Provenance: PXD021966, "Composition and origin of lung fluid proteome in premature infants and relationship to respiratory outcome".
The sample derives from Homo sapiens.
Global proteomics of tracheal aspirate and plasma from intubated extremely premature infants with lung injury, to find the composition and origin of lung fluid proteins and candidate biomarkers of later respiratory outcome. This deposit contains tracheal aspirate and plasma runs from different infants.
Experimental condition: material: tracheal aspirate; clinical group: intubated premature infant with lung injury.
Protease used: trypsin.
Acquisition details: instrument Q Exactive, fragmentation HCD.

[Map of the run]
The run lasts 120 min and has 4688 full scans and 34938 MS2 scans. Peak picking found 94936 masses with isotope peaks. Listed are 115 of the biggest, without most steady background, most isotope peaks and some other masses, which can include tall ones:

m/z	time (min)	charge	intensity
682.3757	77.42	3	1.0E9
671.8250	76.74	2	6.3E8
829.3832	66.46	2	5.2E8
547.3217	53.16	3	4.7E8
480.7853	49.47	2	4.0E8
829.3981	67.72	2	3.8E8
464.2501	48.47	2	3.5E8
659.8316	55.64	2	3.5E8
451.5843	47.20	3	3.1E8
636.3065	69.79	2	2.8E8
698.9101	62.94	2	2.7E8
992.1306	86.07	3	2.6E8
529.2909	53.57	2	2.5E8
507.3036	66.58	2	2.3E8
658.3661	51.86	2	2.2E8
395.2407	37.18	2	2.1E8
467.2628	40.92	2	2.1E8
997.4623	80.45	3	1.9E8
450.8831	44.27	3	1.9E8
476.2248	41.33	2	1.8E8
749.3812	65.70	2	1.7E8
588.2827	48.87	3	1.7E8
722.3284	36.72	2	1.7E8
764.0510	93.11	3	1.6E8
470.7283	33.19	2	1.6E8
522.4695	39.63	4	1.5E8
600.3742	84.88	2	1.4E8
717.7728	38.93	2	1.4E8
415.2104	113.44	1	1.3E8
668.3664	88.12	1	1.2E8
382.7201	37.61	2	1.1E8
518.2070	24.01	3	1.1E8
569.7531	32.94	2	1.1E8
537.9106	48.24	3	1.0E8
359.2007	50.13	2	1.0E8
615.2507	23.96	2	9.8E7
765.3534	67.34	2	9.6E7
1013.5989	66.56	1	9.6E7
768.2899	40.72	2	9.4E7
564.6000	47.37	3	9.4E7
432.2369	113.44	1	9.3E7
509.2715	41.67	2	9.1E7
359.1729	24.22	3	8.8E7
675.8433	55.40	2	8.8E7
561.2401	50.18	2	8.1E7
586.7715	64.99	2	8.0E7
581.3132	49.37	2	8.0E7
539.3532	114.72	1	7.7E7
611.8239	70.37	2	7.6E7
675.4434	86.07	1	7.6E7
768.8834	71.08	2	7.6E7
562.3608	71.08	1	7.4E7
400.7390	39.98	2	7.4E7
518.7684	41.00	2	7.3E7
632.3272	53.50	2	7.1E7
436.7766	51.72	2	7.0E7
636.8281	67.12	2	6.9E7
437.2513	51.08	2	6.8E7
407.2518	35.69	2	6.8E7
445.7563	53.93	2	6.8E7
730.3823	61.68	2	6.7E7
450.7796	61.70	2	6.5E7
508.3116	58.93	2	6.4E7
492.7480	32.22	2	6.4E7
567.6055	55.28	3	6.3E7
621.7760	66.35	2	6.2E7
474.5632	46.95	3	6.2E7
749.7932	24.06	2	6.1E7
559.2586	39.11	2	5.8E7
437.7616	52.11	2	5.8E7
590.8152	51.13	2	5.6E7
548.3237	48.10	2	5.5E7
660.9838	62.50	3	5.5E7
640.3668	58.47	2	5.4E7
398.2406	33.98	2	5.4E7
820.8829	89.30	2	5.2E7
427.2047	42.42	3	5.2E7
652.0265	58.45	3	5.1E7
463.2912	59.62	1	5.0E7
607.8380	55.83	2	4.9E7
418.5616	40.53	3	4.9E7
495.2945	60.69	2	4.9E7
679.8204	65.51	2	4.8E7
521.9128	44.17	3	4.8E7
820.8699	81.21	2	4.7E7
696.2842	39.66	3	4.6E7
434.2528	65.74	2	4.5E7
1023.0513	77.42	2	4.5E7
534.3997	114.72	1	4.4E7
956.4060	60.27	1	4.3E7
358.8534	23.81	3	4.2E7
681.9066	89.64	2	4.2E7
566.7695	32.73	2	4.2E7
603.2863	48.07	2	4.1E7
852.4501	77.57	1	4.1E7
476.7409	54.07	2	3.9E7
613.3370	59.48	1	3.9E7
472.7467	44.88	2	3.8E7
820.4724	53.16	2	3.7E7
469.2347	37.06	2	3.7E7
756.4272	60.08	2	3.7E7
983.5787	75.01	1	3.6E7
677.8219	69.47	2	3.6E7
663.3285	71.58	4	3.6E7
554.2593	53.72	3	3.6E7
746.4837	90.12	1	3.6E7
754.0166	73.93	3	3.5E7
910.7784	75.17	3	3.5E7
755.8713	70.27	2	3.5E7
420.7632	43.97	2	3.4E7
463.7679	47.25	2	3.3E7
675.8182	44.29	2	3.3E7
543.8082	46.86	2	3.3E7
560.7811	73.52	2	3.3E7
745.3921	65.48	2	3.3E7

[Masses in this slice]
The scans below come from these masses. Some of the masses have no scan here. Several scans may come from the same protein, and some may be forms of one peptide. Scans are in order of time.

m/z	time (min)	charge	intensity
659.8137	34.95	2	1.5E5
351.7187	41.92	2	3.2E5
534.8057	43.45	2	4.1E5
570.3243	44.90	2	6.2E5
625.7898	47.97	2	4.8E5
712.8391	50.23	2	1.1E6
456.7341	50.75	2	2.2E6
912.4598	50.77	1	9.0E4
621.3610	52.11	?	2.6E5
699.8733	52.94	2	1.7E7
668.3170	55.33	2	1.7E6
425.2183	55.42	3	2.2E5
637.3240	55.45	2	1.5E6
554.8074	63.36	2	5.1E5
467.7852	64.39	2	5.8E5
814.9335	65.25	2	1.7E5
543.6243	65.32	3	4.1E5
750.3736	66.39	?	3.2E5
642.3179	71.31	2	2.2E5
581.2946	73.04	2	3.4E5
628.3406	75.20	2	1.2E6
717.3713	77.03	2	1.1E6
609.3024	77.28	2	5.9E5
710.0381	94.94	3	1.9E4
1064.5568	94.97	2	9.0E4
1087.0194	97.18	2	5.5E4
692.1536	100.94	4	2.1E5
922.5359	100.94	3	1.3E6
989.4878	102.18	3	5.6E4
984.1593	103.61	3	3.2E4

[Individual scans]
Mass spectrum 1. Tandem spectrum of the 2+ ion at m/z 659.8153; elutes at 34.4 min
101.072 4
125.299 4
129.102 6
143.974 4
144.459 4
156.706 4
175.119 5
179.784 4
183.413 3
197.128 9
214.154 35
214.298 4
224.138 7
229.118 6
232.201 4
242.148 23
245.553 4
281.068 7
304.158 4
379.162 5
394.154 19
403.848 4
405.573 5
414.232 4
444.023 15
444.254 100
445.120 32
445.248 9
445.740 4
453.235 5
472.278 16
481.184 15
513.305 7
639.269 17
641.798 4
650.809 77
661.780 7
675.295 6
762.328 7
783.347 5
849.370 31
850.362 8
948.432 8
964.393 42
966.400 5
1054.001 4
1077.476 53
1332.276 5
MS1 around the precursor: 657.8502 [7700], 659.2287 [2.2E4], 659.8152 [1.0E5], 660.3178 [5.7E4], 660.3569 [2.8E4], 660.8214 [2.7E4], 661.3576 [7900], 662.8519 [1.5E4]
Assignment: QLLDSSNQEER
Chance of being right: 0.99
Source protein: Inter-alpha-trypsin inhibitor heavy chain H4 (ITIH4, Q14624)
Interpreted peaks:
  175.12 y1+
  304.16 y2+
  675.30 y5+
  762.33 y6+
  849.37 y7+
  964.39 y8+
  1077.48 y9+
  242.15 b2+
  224.14 b2-H2O+
  453.24 b4-NH3+
  101.07 a1+
  214.15 a2+
  650.81 precursor-H2O++
  229.12 internal-LD

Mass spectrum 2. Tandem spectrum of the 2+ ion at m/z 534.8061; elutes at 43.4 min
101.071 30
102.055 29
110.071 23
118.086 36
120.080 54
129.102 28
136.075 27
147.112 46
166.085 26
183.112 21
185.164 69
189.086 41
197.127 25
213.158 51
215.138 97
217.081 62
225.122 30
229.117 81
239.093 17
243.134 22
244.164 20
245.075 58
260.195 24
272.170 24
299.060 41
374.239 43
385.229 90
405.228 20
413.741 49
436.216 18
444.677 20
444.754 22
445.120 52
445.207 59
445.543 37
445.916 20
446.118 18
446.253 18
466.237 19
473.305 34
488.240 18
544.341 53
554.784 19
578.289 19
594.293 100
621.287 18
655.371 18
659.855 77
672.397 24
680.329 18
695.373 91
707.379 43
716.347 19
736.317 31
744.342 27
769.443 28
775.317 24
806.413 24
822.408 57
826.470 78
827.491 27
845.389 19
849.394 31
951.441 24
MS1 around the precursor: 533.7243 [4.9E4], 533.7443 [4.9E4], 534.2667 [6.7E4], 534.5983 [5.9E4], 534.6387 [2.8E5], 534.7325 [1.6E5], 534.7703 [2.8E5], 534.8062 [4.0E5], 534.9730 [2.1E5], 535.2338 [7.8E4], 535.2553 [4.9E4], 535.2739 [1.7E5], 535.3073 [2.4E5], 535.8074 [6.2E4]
Assignment: ELGPQAVGAVK
Chance of being right: 0.99
Source protein: Secretoglobin family 3A member 1 (SCGB3A1, Q96QR1)
Interpreted peaks:
  147.11 y1+
  374.24 y4+
  473.31 y5+
  544.34 y6+
  672.40 y7+
  769.44 y8+
  385.23 y8++
  826.47 y9+
  413.74 y9++
  243.13 b2+
  695.37 b7+
  129.10 y1-H2O+
  655.37 y7-NH3+
  405.23 y9-NH3++
  225.12 b2-H2O+
  578.29 b6-H2O+
  806.41 b9-NH3+
  102.06 a1+
  215.14 a2+
  101.07 imm. Q

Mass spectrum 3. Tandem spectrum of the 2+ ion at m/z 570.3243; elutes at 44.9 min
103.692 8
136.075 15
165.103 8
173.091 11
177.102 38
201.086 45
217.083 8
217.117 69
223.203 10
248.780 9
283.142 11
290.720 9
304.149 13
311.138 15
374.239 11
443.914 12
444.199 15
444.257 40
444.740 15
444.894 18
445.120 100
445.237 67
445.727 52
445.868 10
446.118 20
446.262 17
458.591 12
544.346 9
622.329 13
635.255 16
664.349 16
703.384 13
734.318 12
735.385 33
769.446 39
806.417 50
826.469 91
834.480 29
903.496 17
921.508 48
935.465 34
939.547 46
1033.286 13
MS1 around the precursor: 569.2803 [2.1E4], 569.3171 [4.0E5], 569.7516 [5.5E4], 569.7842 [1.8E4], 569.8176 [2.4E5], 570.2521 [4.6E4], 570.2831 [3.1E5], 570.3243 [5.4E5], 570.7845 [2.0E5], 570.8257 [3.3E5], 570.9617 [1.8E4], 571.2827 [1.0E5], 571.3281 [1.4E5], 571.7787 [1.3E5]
Relative to scan 2, the neutral mass is about 71.04 Da heavier. Recurring here: that scan's y4+, y6+, y8+ and y9+.
Assignment: AELGPQAVGAVK
Chance of being right: 0.80
Source protein: Secretoglobin family 3A member 1 (SCGB3A1, Q96QR1), if the peptide is right
Interpreted peaks:
  374.24 y4+
  544.35 y6+
  769.45 y8+
  826.47 y9+
  939.55 y10+
  201.09 b2+
  806.42 b9-NH3+
  173.09 a2+

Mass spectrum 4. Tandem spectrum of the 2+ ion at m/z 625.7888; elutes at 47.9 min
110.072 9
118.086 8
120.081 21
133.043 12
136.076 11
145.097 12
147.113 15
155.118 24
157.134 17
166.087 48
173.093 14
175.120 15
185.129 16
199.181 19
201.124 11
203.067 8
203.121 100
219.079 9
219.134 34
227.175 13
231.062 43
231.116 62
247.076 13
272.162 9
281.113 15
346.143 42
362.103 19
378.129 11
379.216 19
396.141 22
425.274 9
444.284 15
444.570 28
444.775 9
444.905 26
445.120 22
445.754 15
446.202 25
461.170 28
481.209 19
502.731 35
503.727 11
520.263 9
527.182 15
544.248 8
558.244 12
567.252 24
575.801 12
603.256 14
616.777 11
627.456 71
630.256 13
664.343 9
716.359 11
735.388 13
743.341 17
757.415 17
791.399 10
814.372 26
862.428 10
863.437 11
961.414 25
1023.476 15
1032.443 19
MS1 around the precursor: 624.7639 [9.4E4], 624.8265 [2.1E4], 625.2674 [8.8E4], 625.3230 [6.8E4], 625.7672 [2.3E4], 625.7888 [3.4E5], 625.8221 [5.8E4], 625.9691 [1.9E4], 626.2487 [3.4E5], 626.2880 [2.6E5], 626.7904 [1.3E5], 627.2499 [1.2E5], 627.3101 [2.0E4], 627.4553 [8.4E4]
Assignment: FSHEEIAM(+15.99)ATV
Chance of being right: 0.99
Source protein: Fructose-bisphosphate aldolase A (ALDOA, P04075)
Interpreted peaks:
  118.09 y1+
  219.13 y2+
  630.26 b5+
  743.34 b6+
  814.37 b7+
  961.41 b8+
  481.21 b8++
  1032.44 b9+
  567.25 b10++
  201.12 y2-H2O+
  272.16 y3-H2O+
  558.24 b10-H2O++
  616.78 precursor-H2O++
  110.07 imm. H
  120.08 imm. F

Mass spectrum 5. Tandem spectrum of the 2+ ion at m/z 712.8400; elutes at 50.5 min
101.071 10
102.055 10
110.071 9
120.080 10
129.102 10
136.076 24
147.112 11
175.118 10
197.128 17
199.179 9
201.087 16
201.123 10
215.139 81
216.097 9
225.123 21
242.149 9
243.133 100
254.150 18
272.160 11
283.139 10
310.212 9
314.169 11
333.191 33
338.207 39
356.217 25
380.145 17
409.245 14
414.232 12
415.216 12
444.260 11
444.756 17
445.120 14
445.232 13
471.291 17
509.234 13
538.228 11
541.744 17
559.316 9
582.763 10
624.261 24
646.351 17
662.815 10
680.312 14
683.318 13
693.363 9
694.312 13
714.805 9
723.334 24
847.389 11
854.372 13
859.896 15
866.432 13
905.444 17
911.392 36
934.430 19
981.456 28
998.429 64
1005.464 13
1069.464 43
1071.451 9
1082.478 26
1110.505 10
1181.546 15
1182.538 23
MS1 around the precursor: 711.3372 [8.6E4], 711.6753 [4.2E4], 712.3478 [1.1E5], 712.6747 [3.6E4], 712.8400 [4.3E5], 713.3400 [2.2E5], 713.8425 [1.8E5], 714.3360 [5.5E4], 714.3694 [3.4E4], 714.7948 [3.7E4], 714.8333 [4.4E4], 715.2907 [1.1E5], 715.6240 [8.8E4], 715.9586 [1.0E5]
Assignment: ELLASGMVDNM(+15.99)TK
Chance of being right: 0.99
Source protein: Leukocyte elastase inhibitor (SERPINB1, P30740)
Interpreted peaks:
  147.11 y1+
  509.23 y4+
  624.26 y5+
  723.33 y6+
  854.37 y7+
  911.39 y8+
  998.43 y9+
  1069.46 y10+
  1182.54 y11+
  243.13 b2+
  356.22 b3+
  129.10 y1-H2O+
  934.43 y9-CH4SO+
  1005.46 y10-CH4SO+
  582.76 y11-H2O++
  225.12 b2-H2O+
  338.21 b3-H2O+
  409.25 b4-H2O+
  102.06 a1+
  215.14 a2+
  216.10 internal-ASG
  254.15 internal-LAS-H2O
  272.16 internal-LAS

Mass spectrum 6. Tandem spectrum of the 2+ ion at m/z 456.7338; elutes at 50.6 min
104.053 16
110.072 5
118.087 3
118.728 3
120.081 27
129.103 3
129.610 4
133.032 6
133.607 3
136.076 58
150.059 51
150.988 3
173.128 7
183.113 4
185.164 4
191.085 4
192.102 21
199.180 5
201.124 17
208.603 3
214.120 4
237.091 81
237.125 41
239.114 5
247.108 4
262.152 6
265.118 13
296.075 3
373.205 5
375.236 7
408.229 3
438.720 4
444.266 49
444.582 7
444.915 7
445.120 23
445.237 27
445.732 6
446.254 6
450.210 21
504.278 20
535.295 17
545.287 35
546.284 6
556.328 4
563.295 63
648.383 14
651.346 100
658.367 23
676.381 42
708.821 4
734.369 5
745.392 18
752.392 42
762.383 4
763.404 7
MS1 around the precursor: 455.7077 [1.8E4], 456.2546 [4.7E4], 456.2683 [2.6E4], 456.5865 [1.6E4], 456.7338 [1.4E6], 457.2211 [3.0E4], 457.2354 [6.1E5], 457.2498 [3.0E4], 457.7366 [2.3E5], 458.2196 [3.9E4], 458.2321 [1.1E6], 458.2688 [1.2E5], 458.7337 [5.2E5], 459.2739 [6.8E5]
Assignment: HTGPGILSM
Chance of being right: 0.98
Source protein: Peptidyl-prolyl cis-trans isomerase A (PPIA, P62937) (or a close relative)
Interpreted peaks:
  150.06 y1+
  237.09 y2+
  239.11 b2+
  450.21 b5+
  563.30 b6+
  676.38 b7+
  763.40 b8+
  545.29 b6-H2O+
  658.37 b7-H2O+
  373.21 b8-H2O++
  648.38 a7+
  104.05 imm. M
  110.07 imm. H

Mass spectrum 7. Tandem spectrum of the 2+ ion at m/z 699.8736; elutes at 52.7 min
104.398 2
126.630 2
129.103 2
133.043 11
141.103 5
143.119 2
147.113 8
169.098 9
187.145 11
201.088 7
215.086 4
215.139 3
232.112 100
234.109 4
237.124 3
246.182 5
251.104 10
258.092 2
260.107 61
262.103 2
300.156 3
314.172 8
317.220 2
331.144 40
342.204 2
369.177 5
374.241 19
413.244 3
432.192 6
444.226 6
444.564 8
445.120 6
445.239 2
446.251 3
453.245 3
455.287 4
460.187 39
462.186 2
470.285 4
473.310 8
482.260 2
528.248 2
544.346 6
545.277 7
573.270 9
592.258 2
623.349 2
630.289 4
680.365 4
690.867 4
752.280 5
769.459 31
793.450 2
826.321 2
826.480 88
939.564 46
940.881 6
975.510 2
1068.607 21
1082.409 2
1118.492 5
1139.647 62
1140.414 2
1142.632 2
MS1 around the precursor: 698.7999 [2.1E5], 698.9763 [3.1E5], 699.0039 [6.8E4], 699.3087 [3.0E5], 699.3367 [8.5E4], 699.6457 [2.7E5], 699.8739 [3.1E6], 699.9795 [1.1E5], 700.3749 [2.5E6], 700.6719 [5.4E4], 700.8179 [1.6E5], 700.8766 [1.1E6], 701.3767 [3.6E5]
Against scan 2, this peptide measures about 330.13 Da heavier. Recurring here: that scan's y1+, y4+, y5+, y6+, y8+ and y9+. Moved by the same mass: scan 2's b2+ to 573.27 (b5+ here).
Assignment: C(+57.02)VAELGPQAVGAVK
Chance of being right: 0.99
Source protein: Secretoglobin family 3A member 1 (SCGB3A1, Q96QR1)
Interpreted peaks:
  147.11 y1+
  246.18 y2+
  317.22 y3+
  374.24 y4+
  473.31 y5+
  544.35 y6+
  769.46 y8+
  826.48 y9+
  939.56 y10+
  470.29 y10++
  1068.61 y11+
  1139.65 y12+
  260.11 b2+
  331.14 b3+
  460.19 b4+
  573.27 b5+
  630.29 b6+
  129.10 y1-H2O+
  133.04 a1+
  232.11 a2+
  432.19 a4+
  545.28 a5+
  690.87 precursor-H2O++
  201.09 internal-AE
  300.16 internal-VAE
  314.17 internal-AEL
  413.24 internal-VAEL
  453.25 internal-PQAVG

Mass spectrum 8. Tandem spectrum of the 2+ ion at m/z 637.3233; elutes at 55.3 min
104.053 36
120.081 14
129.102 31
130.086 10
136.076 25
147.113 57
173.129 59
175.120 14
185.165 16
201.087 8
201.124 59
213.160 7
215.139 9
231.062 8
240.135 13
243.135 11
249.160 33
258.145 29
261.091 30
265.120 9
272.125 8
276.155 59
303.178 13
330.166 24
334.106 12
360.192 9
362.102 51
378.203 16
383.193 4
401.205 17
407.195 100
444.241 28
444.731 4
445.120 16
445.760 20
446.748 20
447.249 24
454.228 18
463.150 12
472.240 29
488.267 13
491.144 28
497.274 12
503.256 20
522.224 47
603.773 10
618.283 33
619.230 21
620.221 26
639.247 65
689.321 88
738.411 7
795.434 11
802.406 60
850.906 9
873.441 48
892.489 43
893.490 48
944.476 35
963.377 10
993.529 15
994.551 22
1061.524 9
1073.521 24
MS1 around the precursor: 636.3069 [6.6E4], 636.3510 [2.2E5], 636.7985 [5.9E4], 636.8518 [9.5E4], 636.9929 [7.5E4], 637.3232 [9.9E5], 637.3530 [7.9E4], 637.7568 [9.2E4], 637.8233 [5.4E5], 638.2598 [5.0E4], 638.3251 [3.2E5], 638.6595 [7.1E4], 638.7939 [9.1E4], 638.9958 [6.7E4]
Assignment: SLEAAIADAEQR
Chance of being right: 0.99
Source protein: Keratin, type II cytoskeletal 8 (KRT8, P05787) (or a close relative)
Interpreted peaks:
  175.12 y1+
  303.18 y2+
  503.26 y4+
  618.28 y5+
  689.32 y6+
  802.41 y7+
  873.44 y8+
  944.48 y9+
  1073.52 y10+
  201.12 b2+
  330.17 b3+
  401.21 b4+
  472.24 b5+
  383.19 b4-H2O+
  454.23 b5-H2O+
  173.13 a2+
  272.13 internal-EAA

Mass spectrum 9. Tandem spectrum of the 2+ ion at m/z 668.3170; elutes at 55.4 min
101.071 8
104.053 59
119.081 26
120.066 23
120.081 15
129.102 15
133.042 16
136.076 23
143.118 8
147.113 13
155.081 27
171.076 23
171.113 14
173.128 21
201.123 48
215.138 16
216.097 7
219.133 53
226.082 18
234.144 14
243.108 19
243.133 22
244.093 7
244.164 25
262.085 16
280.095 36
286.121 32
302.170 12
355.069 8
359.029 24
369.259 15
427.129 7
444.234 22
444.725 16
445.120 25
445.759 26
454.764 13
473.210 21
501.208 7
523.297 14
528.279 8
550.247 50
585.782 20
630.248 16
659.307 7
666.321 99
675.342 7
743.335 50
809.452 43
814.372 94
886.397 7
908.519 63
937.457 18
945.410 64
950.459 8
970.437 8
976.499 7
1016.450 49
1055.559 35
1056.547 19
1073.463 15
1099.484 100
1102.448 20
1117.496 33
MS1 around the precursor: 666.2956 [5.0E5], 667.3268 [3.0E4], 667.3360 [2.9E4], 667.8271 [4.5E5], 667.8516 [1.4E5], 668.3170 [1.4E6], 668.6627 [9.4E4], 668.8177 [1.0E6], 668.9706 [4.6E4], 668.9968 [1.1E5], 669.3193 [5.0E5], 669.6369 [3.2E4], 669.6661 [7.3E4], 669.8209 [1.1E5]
Relative to scan 4, this peptide measures about 85.06 Da heavier. Recurring here: that scan's b5+, b6+ and b7+. Shifted by that mass: scan 4's b9+ to 1117.50 (b10+ here).
Assignment: FSHEEIAMATVT
Chance of being right: 0.99
Source protein: Fructose-bisphosphate aldolase A (ALDOA, P04075)
Interpreted peaks:
  120.07 y1+
  219.13 y2+
  501.21 b4+
  630.25 b5+
  743.34 b6+
  814.37 b7+
  945.41 b8+
  473.21 b8++
  1016.45 b9+
  1117.50 b10+
  201.12 y2-H2O+
  302.17 y3-H2O+
  1099.48 b10-H2O+
  550.25 b10-H2O++
  659.31 precursor-H2O++
  215.14 internal-EI-CO
  243.13 internal-EI
  104.05 imm. M
  120.08 imm. F

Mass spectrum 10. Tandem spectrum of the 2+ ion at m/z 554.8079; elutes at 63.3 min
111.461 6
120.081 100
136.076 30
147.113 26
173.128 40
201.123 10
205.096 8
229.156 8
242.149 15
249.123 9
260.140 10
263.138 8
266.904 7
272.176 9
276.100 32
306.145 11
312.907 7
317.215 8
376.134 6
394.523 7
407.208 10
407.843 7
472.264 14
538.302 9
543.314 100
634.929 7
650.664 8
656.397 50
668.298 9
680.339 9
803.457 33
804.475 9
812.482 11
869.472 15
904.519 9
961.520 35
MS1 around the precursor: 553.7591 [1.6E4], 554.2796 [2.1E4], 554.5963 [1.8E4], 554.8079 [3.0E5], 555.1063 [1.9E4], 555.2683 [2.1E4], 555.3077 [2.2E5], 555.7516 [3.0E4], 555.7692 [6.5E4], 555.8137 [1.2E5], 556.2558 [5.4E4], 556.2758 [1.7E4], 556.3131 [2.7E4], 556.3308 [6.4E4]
Assignment: FGTFLPEVAK
Chance of being right: 0.99
Source protein: Bactericidal permeability-increasing protein (BPI, P17213)
Interpreted peaks:
  147.11 y1+
  317.22 y3+
  543.31 y5+
  656.40 y6+
  803.46 y7+
  904.52 y8+
  961.52 y9+
  205.10 b2+
  306.15 b3+
  201.12 y2-NH3+
  472.26 y9-H2O++
  249.12 internal-TF
  120.08 imm. F

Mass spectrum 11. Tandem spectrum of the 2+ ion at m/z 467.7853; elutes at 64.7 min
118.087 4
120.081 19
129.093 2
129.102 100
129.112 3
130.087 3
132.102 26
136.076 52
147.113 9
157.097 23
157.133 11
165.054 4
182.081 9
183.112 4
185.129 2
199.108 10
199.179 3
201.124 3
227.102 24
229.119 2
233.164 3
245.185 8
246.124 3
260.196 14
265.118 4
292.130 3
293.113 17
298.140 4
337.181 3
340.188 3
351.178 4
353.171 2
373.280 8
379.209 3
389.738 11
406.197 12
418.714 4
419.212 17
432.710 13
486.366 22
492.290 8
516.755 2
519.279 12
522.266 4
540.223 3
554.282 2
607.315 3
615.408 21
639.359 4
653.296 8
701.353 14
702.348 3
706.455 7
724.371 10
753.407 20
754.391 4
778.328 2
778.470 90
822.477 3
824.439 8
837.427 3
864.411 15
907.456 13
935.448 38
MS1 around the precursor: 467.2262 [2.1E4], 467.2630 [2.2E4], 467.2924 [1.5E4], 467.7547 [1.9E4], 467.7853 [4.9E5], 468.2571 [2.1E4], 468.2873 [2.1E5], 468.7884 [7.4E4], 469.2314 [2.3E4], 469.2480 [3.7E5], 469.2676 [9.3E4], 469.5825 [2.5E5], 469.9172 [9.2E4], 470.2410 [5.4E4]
Assignment: GVYELLLK
Chance of being right: 0.99
Source protein: Inter-alpha-trypsin inhibitor heavy chain H4 (ITIH4, Q14624)
Interpreted peaks:
  147.11 y1+
  260.20 y2+
  373.28 y3+
  486.37 y4+
  615.41 y5+
  778.47 y6+
  389.74 y6++
  157.10 b2+
  130.09 y1-NH3+
  129.10 a2+
  265.12 internal-YE-CO
  293.11 internal-YE
  406.20 internal-YEL
  519.28 internal-YELL
  136.08 imm. Y

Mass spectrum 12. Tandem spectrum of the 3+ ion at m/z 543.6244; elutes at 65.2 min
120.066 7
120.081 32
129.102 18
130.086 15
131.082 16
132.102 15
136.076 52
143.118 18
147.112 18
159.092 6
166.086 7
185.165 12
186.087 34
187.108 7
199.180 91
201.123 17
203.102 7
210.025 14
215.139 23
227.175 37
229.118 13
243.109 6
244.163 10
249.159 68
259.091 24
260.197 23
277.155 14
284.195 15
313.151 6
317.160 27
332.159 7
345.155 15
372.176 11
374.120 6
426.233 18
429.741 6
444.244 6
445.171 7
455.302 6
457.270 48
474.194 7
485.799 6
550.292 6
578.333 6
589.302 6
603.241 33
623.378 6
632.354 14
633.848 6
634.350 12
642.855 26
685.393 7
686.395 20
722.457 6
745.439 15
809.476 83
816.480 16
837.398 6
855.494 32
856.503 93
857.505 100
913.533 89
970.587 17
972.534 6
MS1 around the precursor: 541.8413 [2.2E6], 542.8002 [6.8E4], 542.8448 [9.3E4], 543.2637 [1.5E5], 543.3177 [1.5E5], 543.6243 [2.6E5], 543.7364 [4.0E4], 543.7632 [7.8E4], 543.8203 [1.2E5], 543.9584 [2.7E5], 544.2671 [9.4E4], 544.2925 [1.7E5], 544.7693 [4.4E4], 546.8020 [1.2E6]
Assignment: (+57.02)-TWEEIPALDKELK
Chance of being right: 0.65
Source protein: Maltose/maltodextrin-binding periplasmic protein (malE, P0AEX9, Escherichia coli), if the peptide is right
Interpreted peaks:
  147.11 y1+
  260.20 y2+
  632.35 y5+
  745.44 y6+
  816.48 y7+
  913.53 y8+
  457.27 y8++
  578.33 y10++
  642.86 y11++
  345.16 b2+
  474.19 b3+
  603.24 b4+
  129.10 y1-H2O+
  130.09 y1-NH3+
  633.85 y11-H2O++
  131.08 a1+
  317.16 a2+
  372.18 internal-EEI
  445.17 internal-WEE
  159.09 imm. W

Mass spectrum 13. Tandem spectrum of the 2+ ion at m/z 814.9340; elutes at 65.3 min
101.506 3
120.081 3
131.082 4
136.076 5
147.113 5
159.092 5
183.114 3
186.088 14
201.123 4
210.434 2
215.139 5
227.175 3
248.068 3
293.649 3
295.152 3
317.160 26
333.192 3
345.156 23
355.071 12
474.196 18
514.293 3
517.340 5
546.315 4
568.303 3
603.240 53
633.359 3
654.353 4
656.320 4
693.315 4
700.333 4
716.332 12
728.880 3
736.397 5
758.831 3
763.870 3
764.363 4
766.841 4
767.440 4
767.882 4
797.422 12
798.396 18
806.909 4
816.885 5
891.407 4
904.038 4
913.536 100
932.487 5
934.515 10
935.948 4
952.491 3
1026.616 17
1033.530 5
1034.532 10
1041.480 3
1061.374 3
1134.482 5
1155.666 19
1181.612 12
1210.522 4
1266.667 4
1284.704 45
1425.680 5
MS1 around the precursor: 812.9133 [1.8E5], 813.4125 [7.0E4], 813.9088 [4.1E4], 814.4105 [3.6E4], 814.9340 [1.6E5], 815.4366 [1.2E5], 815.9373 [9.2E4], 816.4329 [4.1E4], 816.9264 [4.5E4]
Assignment: (+57.02)-TWEEIPALDKELK
Chance of being right: 0.70
Source protein: Maltose/maltodextrin-binding periplasmic protein (malE, P0AEX9, Escherichia coli), if the peptide is right
Interpreted peaks:
  147.11 y1+
  517.34 y4+
  913.54 y8+
  1026.62 y9+
  1155.67 y10+
  1284.70 y11+
  345.16 b2+
  474.20 b3+
  603.24 b4+
  716.33 b5+
  131.08 a1+
  317.16 a2+
  159.09 imm. W

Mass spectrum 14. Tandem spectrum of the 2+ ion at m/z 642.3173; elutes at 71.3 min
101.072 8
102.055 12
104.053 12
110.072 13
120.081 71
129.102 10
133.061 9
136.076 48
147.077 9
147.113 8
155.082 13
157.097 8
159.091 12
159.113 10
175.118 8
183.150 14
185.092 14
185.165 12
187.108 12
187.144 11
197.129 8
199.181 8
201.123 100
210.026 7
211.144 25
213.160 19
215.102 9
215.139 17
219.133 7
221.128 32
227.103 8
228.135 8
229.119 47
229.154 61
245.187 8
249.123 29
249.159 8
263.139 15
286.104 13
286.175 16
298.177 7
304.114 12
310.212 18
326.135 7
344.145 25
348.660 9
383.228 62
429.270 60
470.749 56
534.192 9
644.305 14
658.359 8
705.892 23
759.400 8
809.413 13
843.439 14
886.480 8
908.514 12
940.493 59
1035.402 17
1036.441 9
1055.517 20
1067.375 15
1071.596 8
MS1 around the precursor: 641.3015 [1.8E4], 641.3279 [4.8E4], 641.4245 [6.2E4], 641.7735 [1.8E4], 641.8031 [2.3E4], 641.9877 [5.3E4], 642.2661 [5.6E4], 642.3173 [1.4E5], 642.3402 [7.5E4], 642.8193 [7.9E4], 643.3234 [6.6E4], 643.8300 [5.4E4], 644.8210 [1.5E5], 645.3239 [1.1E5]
Assignment: DLDPSLC(+57.02)THLI
Chance of being right: 0.60
Source protein: Chitotriosidase-1 (CHIT1, Q13231), if the peptide is right
Interpreted peaks:
  245.19 y2+
  843.44 y7+
  940.49 y8+
  470.75 y8++
  1055.52 y9+
  229.12 b2+
  344.15 b3+
  326.14 b3-H2O+
  201.12 a2+
  298.18 internal-PSL
  110.07 imm. H

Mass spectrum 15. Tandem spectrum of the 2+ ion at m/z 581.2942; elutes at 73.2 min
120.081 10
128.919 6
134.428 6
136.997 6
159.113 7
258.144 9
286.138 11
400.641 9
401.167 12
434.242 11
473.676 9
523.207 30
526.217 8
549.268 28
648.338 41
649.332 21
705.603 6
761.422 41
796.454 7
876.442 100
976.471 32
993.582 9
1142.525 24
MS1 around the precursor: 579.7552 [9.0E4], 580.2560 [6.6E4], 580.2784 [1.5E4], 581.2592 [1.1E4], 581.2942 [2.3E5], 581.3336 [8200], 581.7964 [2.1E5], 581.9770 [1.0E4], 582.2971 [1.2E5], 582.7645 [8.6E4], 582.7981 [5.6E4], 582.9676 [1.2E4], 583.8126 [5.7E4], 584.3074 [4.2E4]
Assignment: DGLDLVDTWK
Chance of being right: 0.99
Source protein: Alkaline phosphatase, tissue-nonspecific isozyme (ALPL, P05186)
Interpreted peaks:
  434.24 y3+
  549.27 y4+
  648.34 y5+
  761.42 y6+
  876.44 y7+
  286.14 b3+
  401.17 b4+
  258.14 a3+

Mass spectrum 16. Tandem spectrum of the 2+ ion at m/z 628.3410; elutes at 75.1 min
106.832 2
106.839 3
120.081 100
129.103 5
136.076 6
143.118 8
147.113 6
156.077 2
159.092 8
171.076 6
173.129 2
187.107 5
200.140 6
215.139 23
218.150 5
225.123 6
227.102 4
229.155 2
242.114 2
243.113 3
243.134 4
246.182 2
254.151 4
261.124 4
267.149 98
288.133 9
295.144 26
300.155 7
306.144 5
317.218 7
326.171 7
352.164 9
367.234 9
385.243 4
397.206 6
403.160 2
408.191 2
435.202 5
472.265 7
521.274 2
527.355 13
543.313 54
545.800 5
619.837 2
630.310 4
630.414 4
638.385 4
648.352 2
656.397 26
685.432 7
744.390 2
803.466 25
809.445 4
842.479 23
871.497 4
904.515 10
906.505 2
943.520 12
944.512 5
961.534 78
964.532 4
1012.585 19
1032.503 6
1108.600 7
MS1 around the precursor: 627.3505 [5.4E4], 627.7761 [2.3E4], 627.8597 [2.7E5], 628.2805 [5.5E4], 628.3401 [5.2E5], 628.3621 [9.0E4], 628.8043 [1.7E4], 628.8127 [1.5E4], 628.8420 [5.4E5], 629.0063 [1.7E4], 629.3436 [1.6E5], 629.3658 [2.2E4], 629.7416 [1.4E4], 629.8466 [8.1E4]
Against scan 10, the neutral mass is about 147.07 Da heavier. Shared peaks include that scan's y1+, y3+, y5+, y6+, y7+, y8+ and y9+. Moved by the same mass: scan 10's b2+ to 352.16 (b3+ here).
Assignment: FFGTFLPEVAK
Chance of being right: 0.99
Source protein: Bactericidal permeability-increasing protein (BPI, P17213)
Interpreted peaks:
  147.11 y1+
  218.15 y2+
  317.22 y3+
  543.31 y5+
  656.40 y6+
  803.47 y7+
  904.52 y8+
  961.53 y9+
  1108.60 y10+
  295.14 b2+
  352.16 b3+
  129.10 y1-H2O+
  200.14 y2-H2O+
  638.39 y6-H2O+
  943.52 y9-H2O+
  944.51 y9-NH3+
  472.27 y9-H2O++
  545.80 y10-H2O++
  435.20 b4-H2O+
  267.15 a2+
  227.10 internal-PE
  288.13 internal-FGT-H2O
  300.16 internal-EVA
  306.14 internal-FGT
  326.17 internal-PEV
  397.21 internal-PEVA
  120.08 imm. F

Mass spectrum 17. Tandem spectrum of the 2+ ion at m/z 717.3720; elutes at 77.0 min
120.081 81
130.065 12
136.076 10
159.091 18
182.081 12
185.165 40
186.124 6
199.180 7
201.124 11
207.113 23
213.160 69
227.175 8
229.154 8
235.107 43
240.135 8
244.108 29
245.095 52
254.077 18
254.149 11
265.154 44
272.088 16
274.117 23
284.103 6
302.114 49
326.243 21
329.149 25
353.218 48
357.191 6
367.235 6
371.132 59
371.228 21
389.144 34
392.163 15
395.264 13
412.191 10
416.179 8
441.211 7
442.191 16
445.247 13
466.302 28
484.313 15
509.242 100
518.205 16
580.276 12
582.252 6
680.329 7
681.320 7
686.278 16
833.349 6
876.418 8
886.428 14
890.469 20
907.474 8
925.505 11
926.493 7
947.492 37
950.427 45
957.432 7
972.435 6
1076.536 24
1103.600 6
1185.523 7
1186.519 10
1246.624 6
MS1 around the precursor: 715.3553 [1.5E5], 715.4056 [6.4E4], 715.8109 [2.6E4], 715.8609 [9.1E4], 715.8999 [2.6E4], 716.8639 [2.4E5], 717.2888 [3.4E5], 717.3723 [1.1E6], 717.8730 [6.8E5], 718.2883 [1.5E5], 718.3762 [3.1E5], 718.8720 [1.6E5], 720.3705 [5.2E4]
Assignment: VIISAPSADAPM(+15.99)FV
Chance of being right: 0.95
Source protein: Glyceraldehyde-3-phosphate dehydrogenase (GAPDH, P04406)
Interpreted peaks:
  265.15 y2+
  412.19 y3+
  509.24 y4+
  580.28 y5+
  950.43 y9+
  213.16 b2+
  326.24 b3+
  484.31 b5+
  925.51 b10+
  445.25 y4-CH4SO+
  886.43 y9-CH4SO+
  395.26 b4-H2O+
  466.30 b5-H2O+
  185.17 a2+
  392.16 internal-PM(+15.99)F
  442.19 internal-PSADA
  120.08 imm. F

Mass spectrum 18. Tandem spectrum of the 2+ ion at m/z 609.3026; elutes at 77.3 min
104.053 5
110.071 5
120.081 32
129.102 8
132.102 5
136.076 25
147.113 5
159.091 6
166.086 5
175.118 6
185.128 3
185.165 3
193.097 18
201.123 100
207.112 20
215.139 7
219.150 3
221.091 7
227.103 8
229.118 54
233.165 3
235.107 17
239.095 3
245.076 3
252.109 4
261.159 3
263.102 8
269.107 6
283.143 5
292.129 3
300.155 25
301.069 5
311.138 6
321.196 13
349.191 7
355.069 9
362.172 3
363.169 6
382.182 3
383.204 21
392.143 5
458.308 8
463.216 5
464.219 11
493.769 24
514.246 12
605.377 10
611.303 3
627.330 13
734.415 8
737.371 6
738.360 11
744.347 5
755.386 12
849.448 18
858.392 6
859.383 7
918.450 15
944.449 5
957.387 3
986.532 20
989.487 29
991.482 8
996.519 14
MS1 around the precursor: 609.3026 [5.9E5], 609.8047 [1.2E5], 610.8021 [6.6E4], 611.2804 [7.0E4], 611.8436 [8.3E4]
Assignment: DIAYQLMHNI
Chance of being right: 0.99
Source protein: Alkaline phosphatase, tissue-nonspecific isozyme (ALPL, P05186)
Interpreted peaks:
  132.10 y1+
  383.20 y3+
  514.25 y4+
  627.33 y5+
  755.39 y6+
  918.45 y7+
  989.49 y8+
  229.12 b2+
  300.16 b3+
  463.22 b4+
  738.36 y6-NH3+
  201.12 a2+
  185.13 internal-IA
  207.11 internal-AY-CO
  235.11 internal-AY
  252.11 internal-HN
  269.11 internal-MH
  292.13 internal-YQ
  363.17 internal-AYQ
  104.05 imm. M
  110.07 imm. H
  136.08 imm. Y

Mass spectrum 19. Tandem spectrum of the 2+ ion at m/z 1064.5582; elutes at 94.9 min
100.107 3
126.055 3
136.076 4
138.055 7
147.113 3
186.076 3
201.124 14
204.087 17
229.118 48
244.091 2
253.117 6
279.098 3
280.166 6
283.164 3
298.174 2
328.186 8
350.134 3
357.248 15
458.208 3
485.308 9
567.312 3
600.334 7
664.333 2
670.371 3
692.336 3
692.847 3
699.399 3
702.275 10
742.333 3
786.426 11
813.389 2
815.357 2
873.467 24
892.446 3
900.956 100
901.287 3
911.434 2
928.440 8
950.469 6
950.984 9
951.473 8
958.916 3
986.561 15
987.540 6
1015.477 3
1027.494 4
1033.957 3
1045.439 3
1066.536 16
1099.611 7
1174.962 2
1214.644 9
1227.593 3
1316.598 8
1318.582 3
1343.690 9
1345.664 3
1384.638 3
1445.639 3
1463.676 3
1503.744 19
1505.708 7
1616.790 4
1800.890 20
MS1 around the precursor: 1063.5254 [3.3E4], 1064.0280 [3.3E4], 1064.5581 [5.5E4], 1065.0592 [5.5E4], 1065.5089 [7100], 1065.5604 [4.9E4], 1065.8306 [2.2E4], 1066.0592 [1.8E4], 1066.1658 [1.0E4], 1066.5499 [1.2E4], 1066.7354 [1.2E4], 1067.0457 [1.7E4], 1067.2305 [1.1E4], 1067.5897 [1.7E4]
Assignment: DLVPSLC(+57.02)EDLLSSVDQPLK
Chance of being right: 0.90
Source protein: F-actin-capping protein subunit beta (CAPZB, P47756)
Interpreted peaks:
  147.11 y1+
  357.25 y3+
  485.31 y4+
  600.33 y5+
  699.40 y6+
  786.43 y7+
  873.47 y8+
  986.56 y9+
  1214.64 y11+
  1343.69 y12+
  1503.74 y13+
  1616.79 y14+
  1800.89 y16+
  900.96 y16++
  229.12 b2+
  328.19 b3+
  892.45 y16-NH3++
  201.12 a2+
  244.09 internal-DQ
  280.17 internal-PSL-H2O
  298.17 internal-PSL
  458.21 internal-PSLC(+57.02)
  702.28 internal-PSLC(+57.02)ED

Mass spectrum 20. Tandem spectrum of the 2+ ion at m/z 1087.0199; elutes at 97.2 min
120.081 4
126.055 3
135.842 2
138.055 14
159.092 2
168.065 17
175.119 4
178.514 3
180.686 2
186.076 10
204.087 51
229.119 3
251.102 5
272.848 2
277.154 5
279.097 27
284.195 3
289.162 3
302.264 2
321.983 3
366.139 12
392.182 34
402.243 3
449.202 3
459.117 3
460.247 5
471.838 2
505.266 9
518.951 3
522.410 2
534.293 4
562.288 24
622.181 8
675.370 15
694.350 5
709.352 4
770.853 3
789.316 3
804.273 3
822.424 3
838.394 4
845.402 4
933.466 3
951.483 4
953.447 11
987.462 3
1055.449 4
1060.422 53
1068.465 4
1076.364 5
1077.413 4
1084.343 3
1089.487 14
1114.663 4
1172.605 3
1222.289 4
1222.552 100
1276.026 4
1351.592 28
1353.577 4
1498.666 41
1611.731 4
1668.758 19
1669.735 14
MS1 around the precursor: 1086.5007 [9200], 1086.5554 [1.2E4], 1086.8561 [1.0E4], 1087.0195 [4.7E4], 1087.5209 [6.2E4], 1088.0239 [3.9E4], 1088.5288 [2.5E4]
Assignment: DYLLGLFEPGDMQYELNR
Chance of being right: 0.99
Source protein: Alkaline phosphatase, tissue-nonspecific isozyme (ALPL, P05186)
Interpreted peaks:
  175.12 y1+
  289.16 y2+
  402.24 y3+
  694.35 y5+
  953.45 y7+
  1068.47 y8+
  1222.55 y10+
  1351.59 y11+
  1498.67 y12+
  1611.73 y13+
  1668.76 y14+
  279.10 b2+
  392.18 b3+
  505.27 b4+
  562.29 b5+
  675.37 b6+
  822.42 b7+
  951.48 b8+
  933.47 b8-H2O+
  251.10 a2+
  534.29 a5+
  277.15 internal-YL
  284.20 internal-LLG
  120.08 imm. F

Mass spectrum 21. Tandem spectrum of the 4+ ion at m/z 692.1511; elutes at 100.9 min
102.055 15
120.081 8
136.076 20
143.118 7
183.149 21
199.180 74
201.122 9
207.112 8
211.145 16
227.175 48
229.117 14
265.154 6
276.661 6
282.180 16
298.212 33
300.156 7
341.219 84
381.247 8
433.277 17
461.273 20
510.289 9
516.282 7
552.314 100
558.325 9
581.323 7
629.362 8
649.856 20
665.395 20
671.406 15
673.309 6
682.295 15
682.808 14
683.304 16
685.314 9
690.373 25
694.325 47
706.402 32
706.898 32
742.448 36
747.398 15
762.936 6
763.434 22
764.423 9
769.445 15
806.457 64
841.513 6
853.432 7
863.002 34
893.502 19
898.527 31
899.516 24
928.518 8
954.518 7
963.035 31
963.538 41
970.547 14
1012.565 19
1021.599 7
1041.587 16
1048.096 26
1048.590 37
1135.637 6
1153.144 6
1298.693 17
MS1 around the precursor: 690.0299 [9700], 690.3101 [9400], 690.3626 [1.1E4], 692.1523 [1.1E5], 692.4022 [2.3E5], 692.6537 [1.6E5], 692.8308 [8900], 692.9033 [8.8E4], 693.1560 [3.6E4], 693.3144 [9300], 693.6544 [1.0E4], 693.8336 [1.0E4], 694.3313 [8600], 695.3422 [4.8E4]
Assignment: LIAYPIAVEALSLIYNKDLLPNPPK
Chance of being right: 0.99
Source protein: Maltose/maltodextrin-binding periplasmic protein (malE, P0AEX9, Escherichia coli)
Interpreted peaks:
  341.22 y3+
  552.31 y5+
  276.66 y5++
  665.40 y6+
  893.50 y8+
  1021.60 y9+
  1135.64 y10+
  1298.69 y11+
  649.86 y11++
  706.40 y12++
  762.94 y13++
  806.46 y14++
  863.00 y15++
  898.53 y16++
  963.04 y17++
  1012.57 y18++
  1048.10 y19++
  1153.14 y21++
  227.18 b2+
  298.21 b3+
  461.27 b4+
  558.33 b5+
  671.41 b6+
  742.45 b7+
  841.51 b8+
  970.55 b9+
  1041.59 b10+
  954.52 y17-NH3++
  928.52 b17-NH3++
  199.18 a2+
  433.28 a4+
  183.15 internal-PI-CO
  201.12 internal-LS
  211.15 internal-PI
  229.12 internal-VE
  282.18 internal-PIA
  300.16 internal-AVE
  381.25 internal-PIAV
  510.29 internal-PIAVE
  581.32 internal-PIAVEA
  102.06 imm. E
  136.08 imm. Y
  706.90 y12++ 13C
  963.54 y17++ 13C
  1048.59 y19++ 13C

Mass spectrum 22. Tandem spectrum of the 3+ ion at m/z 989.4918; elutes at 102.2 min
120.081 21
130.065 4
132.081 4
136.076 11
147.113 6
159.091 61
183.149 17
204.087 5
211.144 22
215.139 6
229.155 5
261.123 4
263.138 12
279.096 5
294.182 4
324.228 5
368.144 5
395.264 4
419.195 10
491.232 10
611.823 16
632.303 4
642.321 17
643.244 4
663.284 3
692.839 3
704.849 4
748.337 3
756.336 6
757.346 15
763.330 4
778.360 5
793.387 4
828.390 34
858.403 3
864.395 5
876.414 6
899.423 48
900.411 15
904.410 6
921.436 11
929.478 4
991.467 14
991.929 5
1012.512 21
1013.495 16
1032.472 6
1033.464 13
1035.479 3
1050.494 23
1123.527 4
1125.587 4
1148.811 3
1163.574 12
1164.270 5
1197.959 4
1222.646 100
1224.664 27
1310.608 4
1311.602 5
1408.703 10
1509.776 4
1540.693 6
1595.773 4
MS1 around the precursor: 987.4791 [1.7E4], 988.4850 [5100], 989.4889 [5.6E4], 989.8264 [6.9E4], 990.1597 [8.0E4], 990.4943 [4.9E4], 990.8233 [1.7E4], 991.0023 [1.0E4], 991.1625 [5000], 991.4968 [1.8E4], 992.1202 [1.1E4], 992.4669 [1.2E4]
Assignment: SALM(+15.99)FNLQEPYFTWPLIAADGGYAFK
Chance of being right: 0.99
Source protein: Maltose/maltodextrin-binding periplasmic protein (malE, P0AEX9, Escherichia coli)
Interpreted peaks:
  147.11 y1+
  294.18 y2+
  642.32 y6+
  757.35 y7+
  828.39 y8+
  899.42 y9+
  1012.51 y10+
  1125.59 y11+
  1222.65 y12+
  611.82 y12++
  1408.70 y13+
  1509.78 y14+
  419.20 b4+
  793.39 b7+
  921.44 b8+
  1050.49 b9+
  1310.61 b11+
  663.28 b6-NH3+
  904.41 b8-NH3+
  1032.47 b9-H2O+
  1033.46 b9-NH3+
  1540.69 b13-H2O+
  183.15 internal-PL-CO
  211.14 internal-PL
  261.12 internal-PY
  324.23 internal-PLI
  395.26 internal-PLIA
  120.08 imm. F
  136.08 imm. Y
  159.09 imm. W
  1311.60 b11+ 13C

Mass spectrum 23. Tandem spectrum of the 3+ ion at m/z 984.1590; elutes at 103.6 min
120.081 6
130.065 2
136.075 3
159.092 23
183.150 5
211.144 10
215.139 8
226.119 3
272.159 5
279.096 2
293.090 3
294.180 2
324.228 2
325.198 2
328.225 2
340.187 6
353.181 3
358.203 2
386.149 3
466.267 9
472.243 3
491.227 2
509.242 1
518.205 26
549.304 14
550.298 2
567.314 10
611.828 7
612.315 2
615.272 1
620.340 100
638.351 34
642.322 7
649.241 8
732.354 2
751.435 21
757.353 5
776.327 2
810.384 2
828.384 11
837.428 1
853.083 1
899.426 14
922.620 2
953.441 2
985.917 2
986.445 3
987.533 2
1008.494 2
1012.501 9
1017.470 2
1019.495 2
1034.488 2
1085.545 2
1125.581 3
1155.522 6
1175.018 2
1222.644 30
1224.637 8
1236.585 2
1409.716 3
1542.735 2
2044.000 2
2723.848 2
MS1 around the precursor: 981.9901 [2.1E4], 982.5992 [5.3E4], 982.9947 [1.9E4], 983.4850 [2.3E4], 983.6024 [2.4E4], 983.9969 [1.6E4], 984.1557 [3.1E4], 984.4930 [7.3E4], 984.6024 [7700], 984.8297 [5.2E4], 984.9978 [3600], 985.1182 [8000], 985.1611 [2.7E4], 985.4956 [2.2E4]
Relative to scan 22, this peptide measures about 16.00 Da lighter. Shared peaks include scan 22's y6+, y7+, y8+, y9+, y10+, y11+, y12+ and y12++. Moved by the same mass: scan 22's b9+ to 1034.49.
Assignment: SALMFNLQEPYFTWPLIAADGGYAFK
Chance of being right: 0.90
Source protein: Maltose/maltodextrin-binding periplasmic protein (malE, P0AEX9, Escherichia coli)
Interpreted peaks:
  294.18 y2+
  642.32 y6+
  757.35 y7+
  828.38 y8+
  899.43 y9+
  1012.50 y10+
  1125.58 y11+
  1222.64 y12+
  611.83 y12++
  272.16 b3+
  1034.49 b9+
  1542.74 b13+
  810.38 y8-H2O+
  1017.47 b9-NH3+
  324.23 internal-PLI
  120.08 imm. F
  136.08 imm. Y
  159.09 imm. W

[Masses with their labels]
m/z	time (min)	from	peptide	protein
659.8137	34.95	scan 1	QLLDSSNQEER	ITIH4
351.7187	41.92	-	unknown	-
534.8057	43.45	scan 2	ELGPQAVGAVK	SCGB3A1
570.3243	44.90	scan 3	AELGPQAVGAVK (uncertain)	SCGB3A1, if the peptide is right
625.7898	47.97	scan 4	FSHEEIAM(+15.99)ATV	ALDOA
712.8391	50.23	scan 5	ELLASGMVDNM(+15.99)TK	SERPINB1
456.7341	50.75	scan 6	HTGPGILSM	PPIA (or a close relative)
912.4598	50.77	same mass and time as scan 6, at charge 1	HTGPGILSM	PPIA (or a close relative)
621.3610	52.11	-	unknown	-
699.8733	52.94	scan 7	C(+57.02)VAELGPQAVGAVK	SCGB3A1
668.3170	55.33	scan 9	FSHEEIAMATVT	ALDOA
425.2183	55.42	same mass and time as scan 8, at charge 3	SLEAAIADAEQR	KRT8 (or a close relative)
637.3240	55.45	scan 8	SLEAAIADAEQR	KRT8 (or a close relative)
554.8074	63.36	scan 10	FGTFLPEVAK	BPI
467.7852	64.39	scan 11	GVYELLLK	ITIH4
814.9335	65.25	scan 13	(+57.02)-TWEEIPALDKELK (uncertain)	malE, if the peptide is right
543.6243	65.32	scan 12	(+57.02)-TWEEIPALDKELK (uncertain)	malE, if the peptide is right
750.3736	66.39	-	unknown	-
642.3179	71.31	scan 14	DLDPSLC(+57.02)THLI (uncertain)	CHIT1, if the peptide is right
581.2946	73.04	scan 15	DGLDLVDTWK	ALPL
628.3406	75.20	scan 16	FFGTFLPEVAK	BPI
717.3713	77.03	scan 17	VIISAPSADAPM(+15.99)FV	GAPDH
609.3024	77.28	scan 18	DIAYQLMHNI	ALPL
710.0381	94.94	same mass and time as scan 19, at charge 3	DLVPSLC(+57.02)EDLLSSVDQPLK	CAPZB
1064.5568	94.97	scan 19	DLVPSLC(+57.02)EDLLSSVDQPLK	CAPZB
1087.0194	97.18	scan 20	DYLLGLFEPGDMQYELNR	ALPL
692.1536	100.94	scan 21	LIAYPIAVEALSLIYNKDLLPNPPK	malE
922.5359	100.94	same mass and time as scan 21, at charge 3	LIAYPIAVEALSLIYNKDLLPNPPK	malE
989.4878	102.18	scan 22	SALM(+15.99)FNLQEPYFTWPLIAADGGYAFK	malE
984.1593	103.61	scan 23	SALMFNLQEPYFTWPLIAADGGYAFK	malE

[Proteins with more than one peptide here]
- Scans 1 and 11: 2 peptides of Inter-alpha-trypsin inhibitor heavy chain H4 (ITIH4, Q14624). These scans cover residues 155-162 and 361-371 of its 930 residues.
- Scans 2 and 7: 2 peptides of Secretoglobin family 3A member 1 (SCGB3A1, Q96QR1). These scans cover residues 78-91 of its 104 residues. Scan 3 may belong here too.
- Scans 4 and 9: 2 peptides of Fructose-bisphosphate aldolase A (ALDOA, P04075). These scans cover residues 244-255 of its 364 residues.
- Scans 10 and 16: 2 peptides of Bactericidal permeability-increasing protein (BPI, P17213). These scans cover residues 328-338 of its 487 residues.
- Scans 15, 18 and 20: 3 peptides of Alkaline phosphatase, tissue-nonspecific isozyme (ALPL, P05186). These scans cover residues 203-212, 248-257 and 284-301 of its 524 residues.
- Scans 21, 22 and 23: 2 peptides of Maltose/maltodextrin-binding periplasmic protein (malE, P0AEX9, Escherichia coli). These scans cover residues 129-153 and 171-196 of its 396 residues. Scans 12 and 13 may belong here too.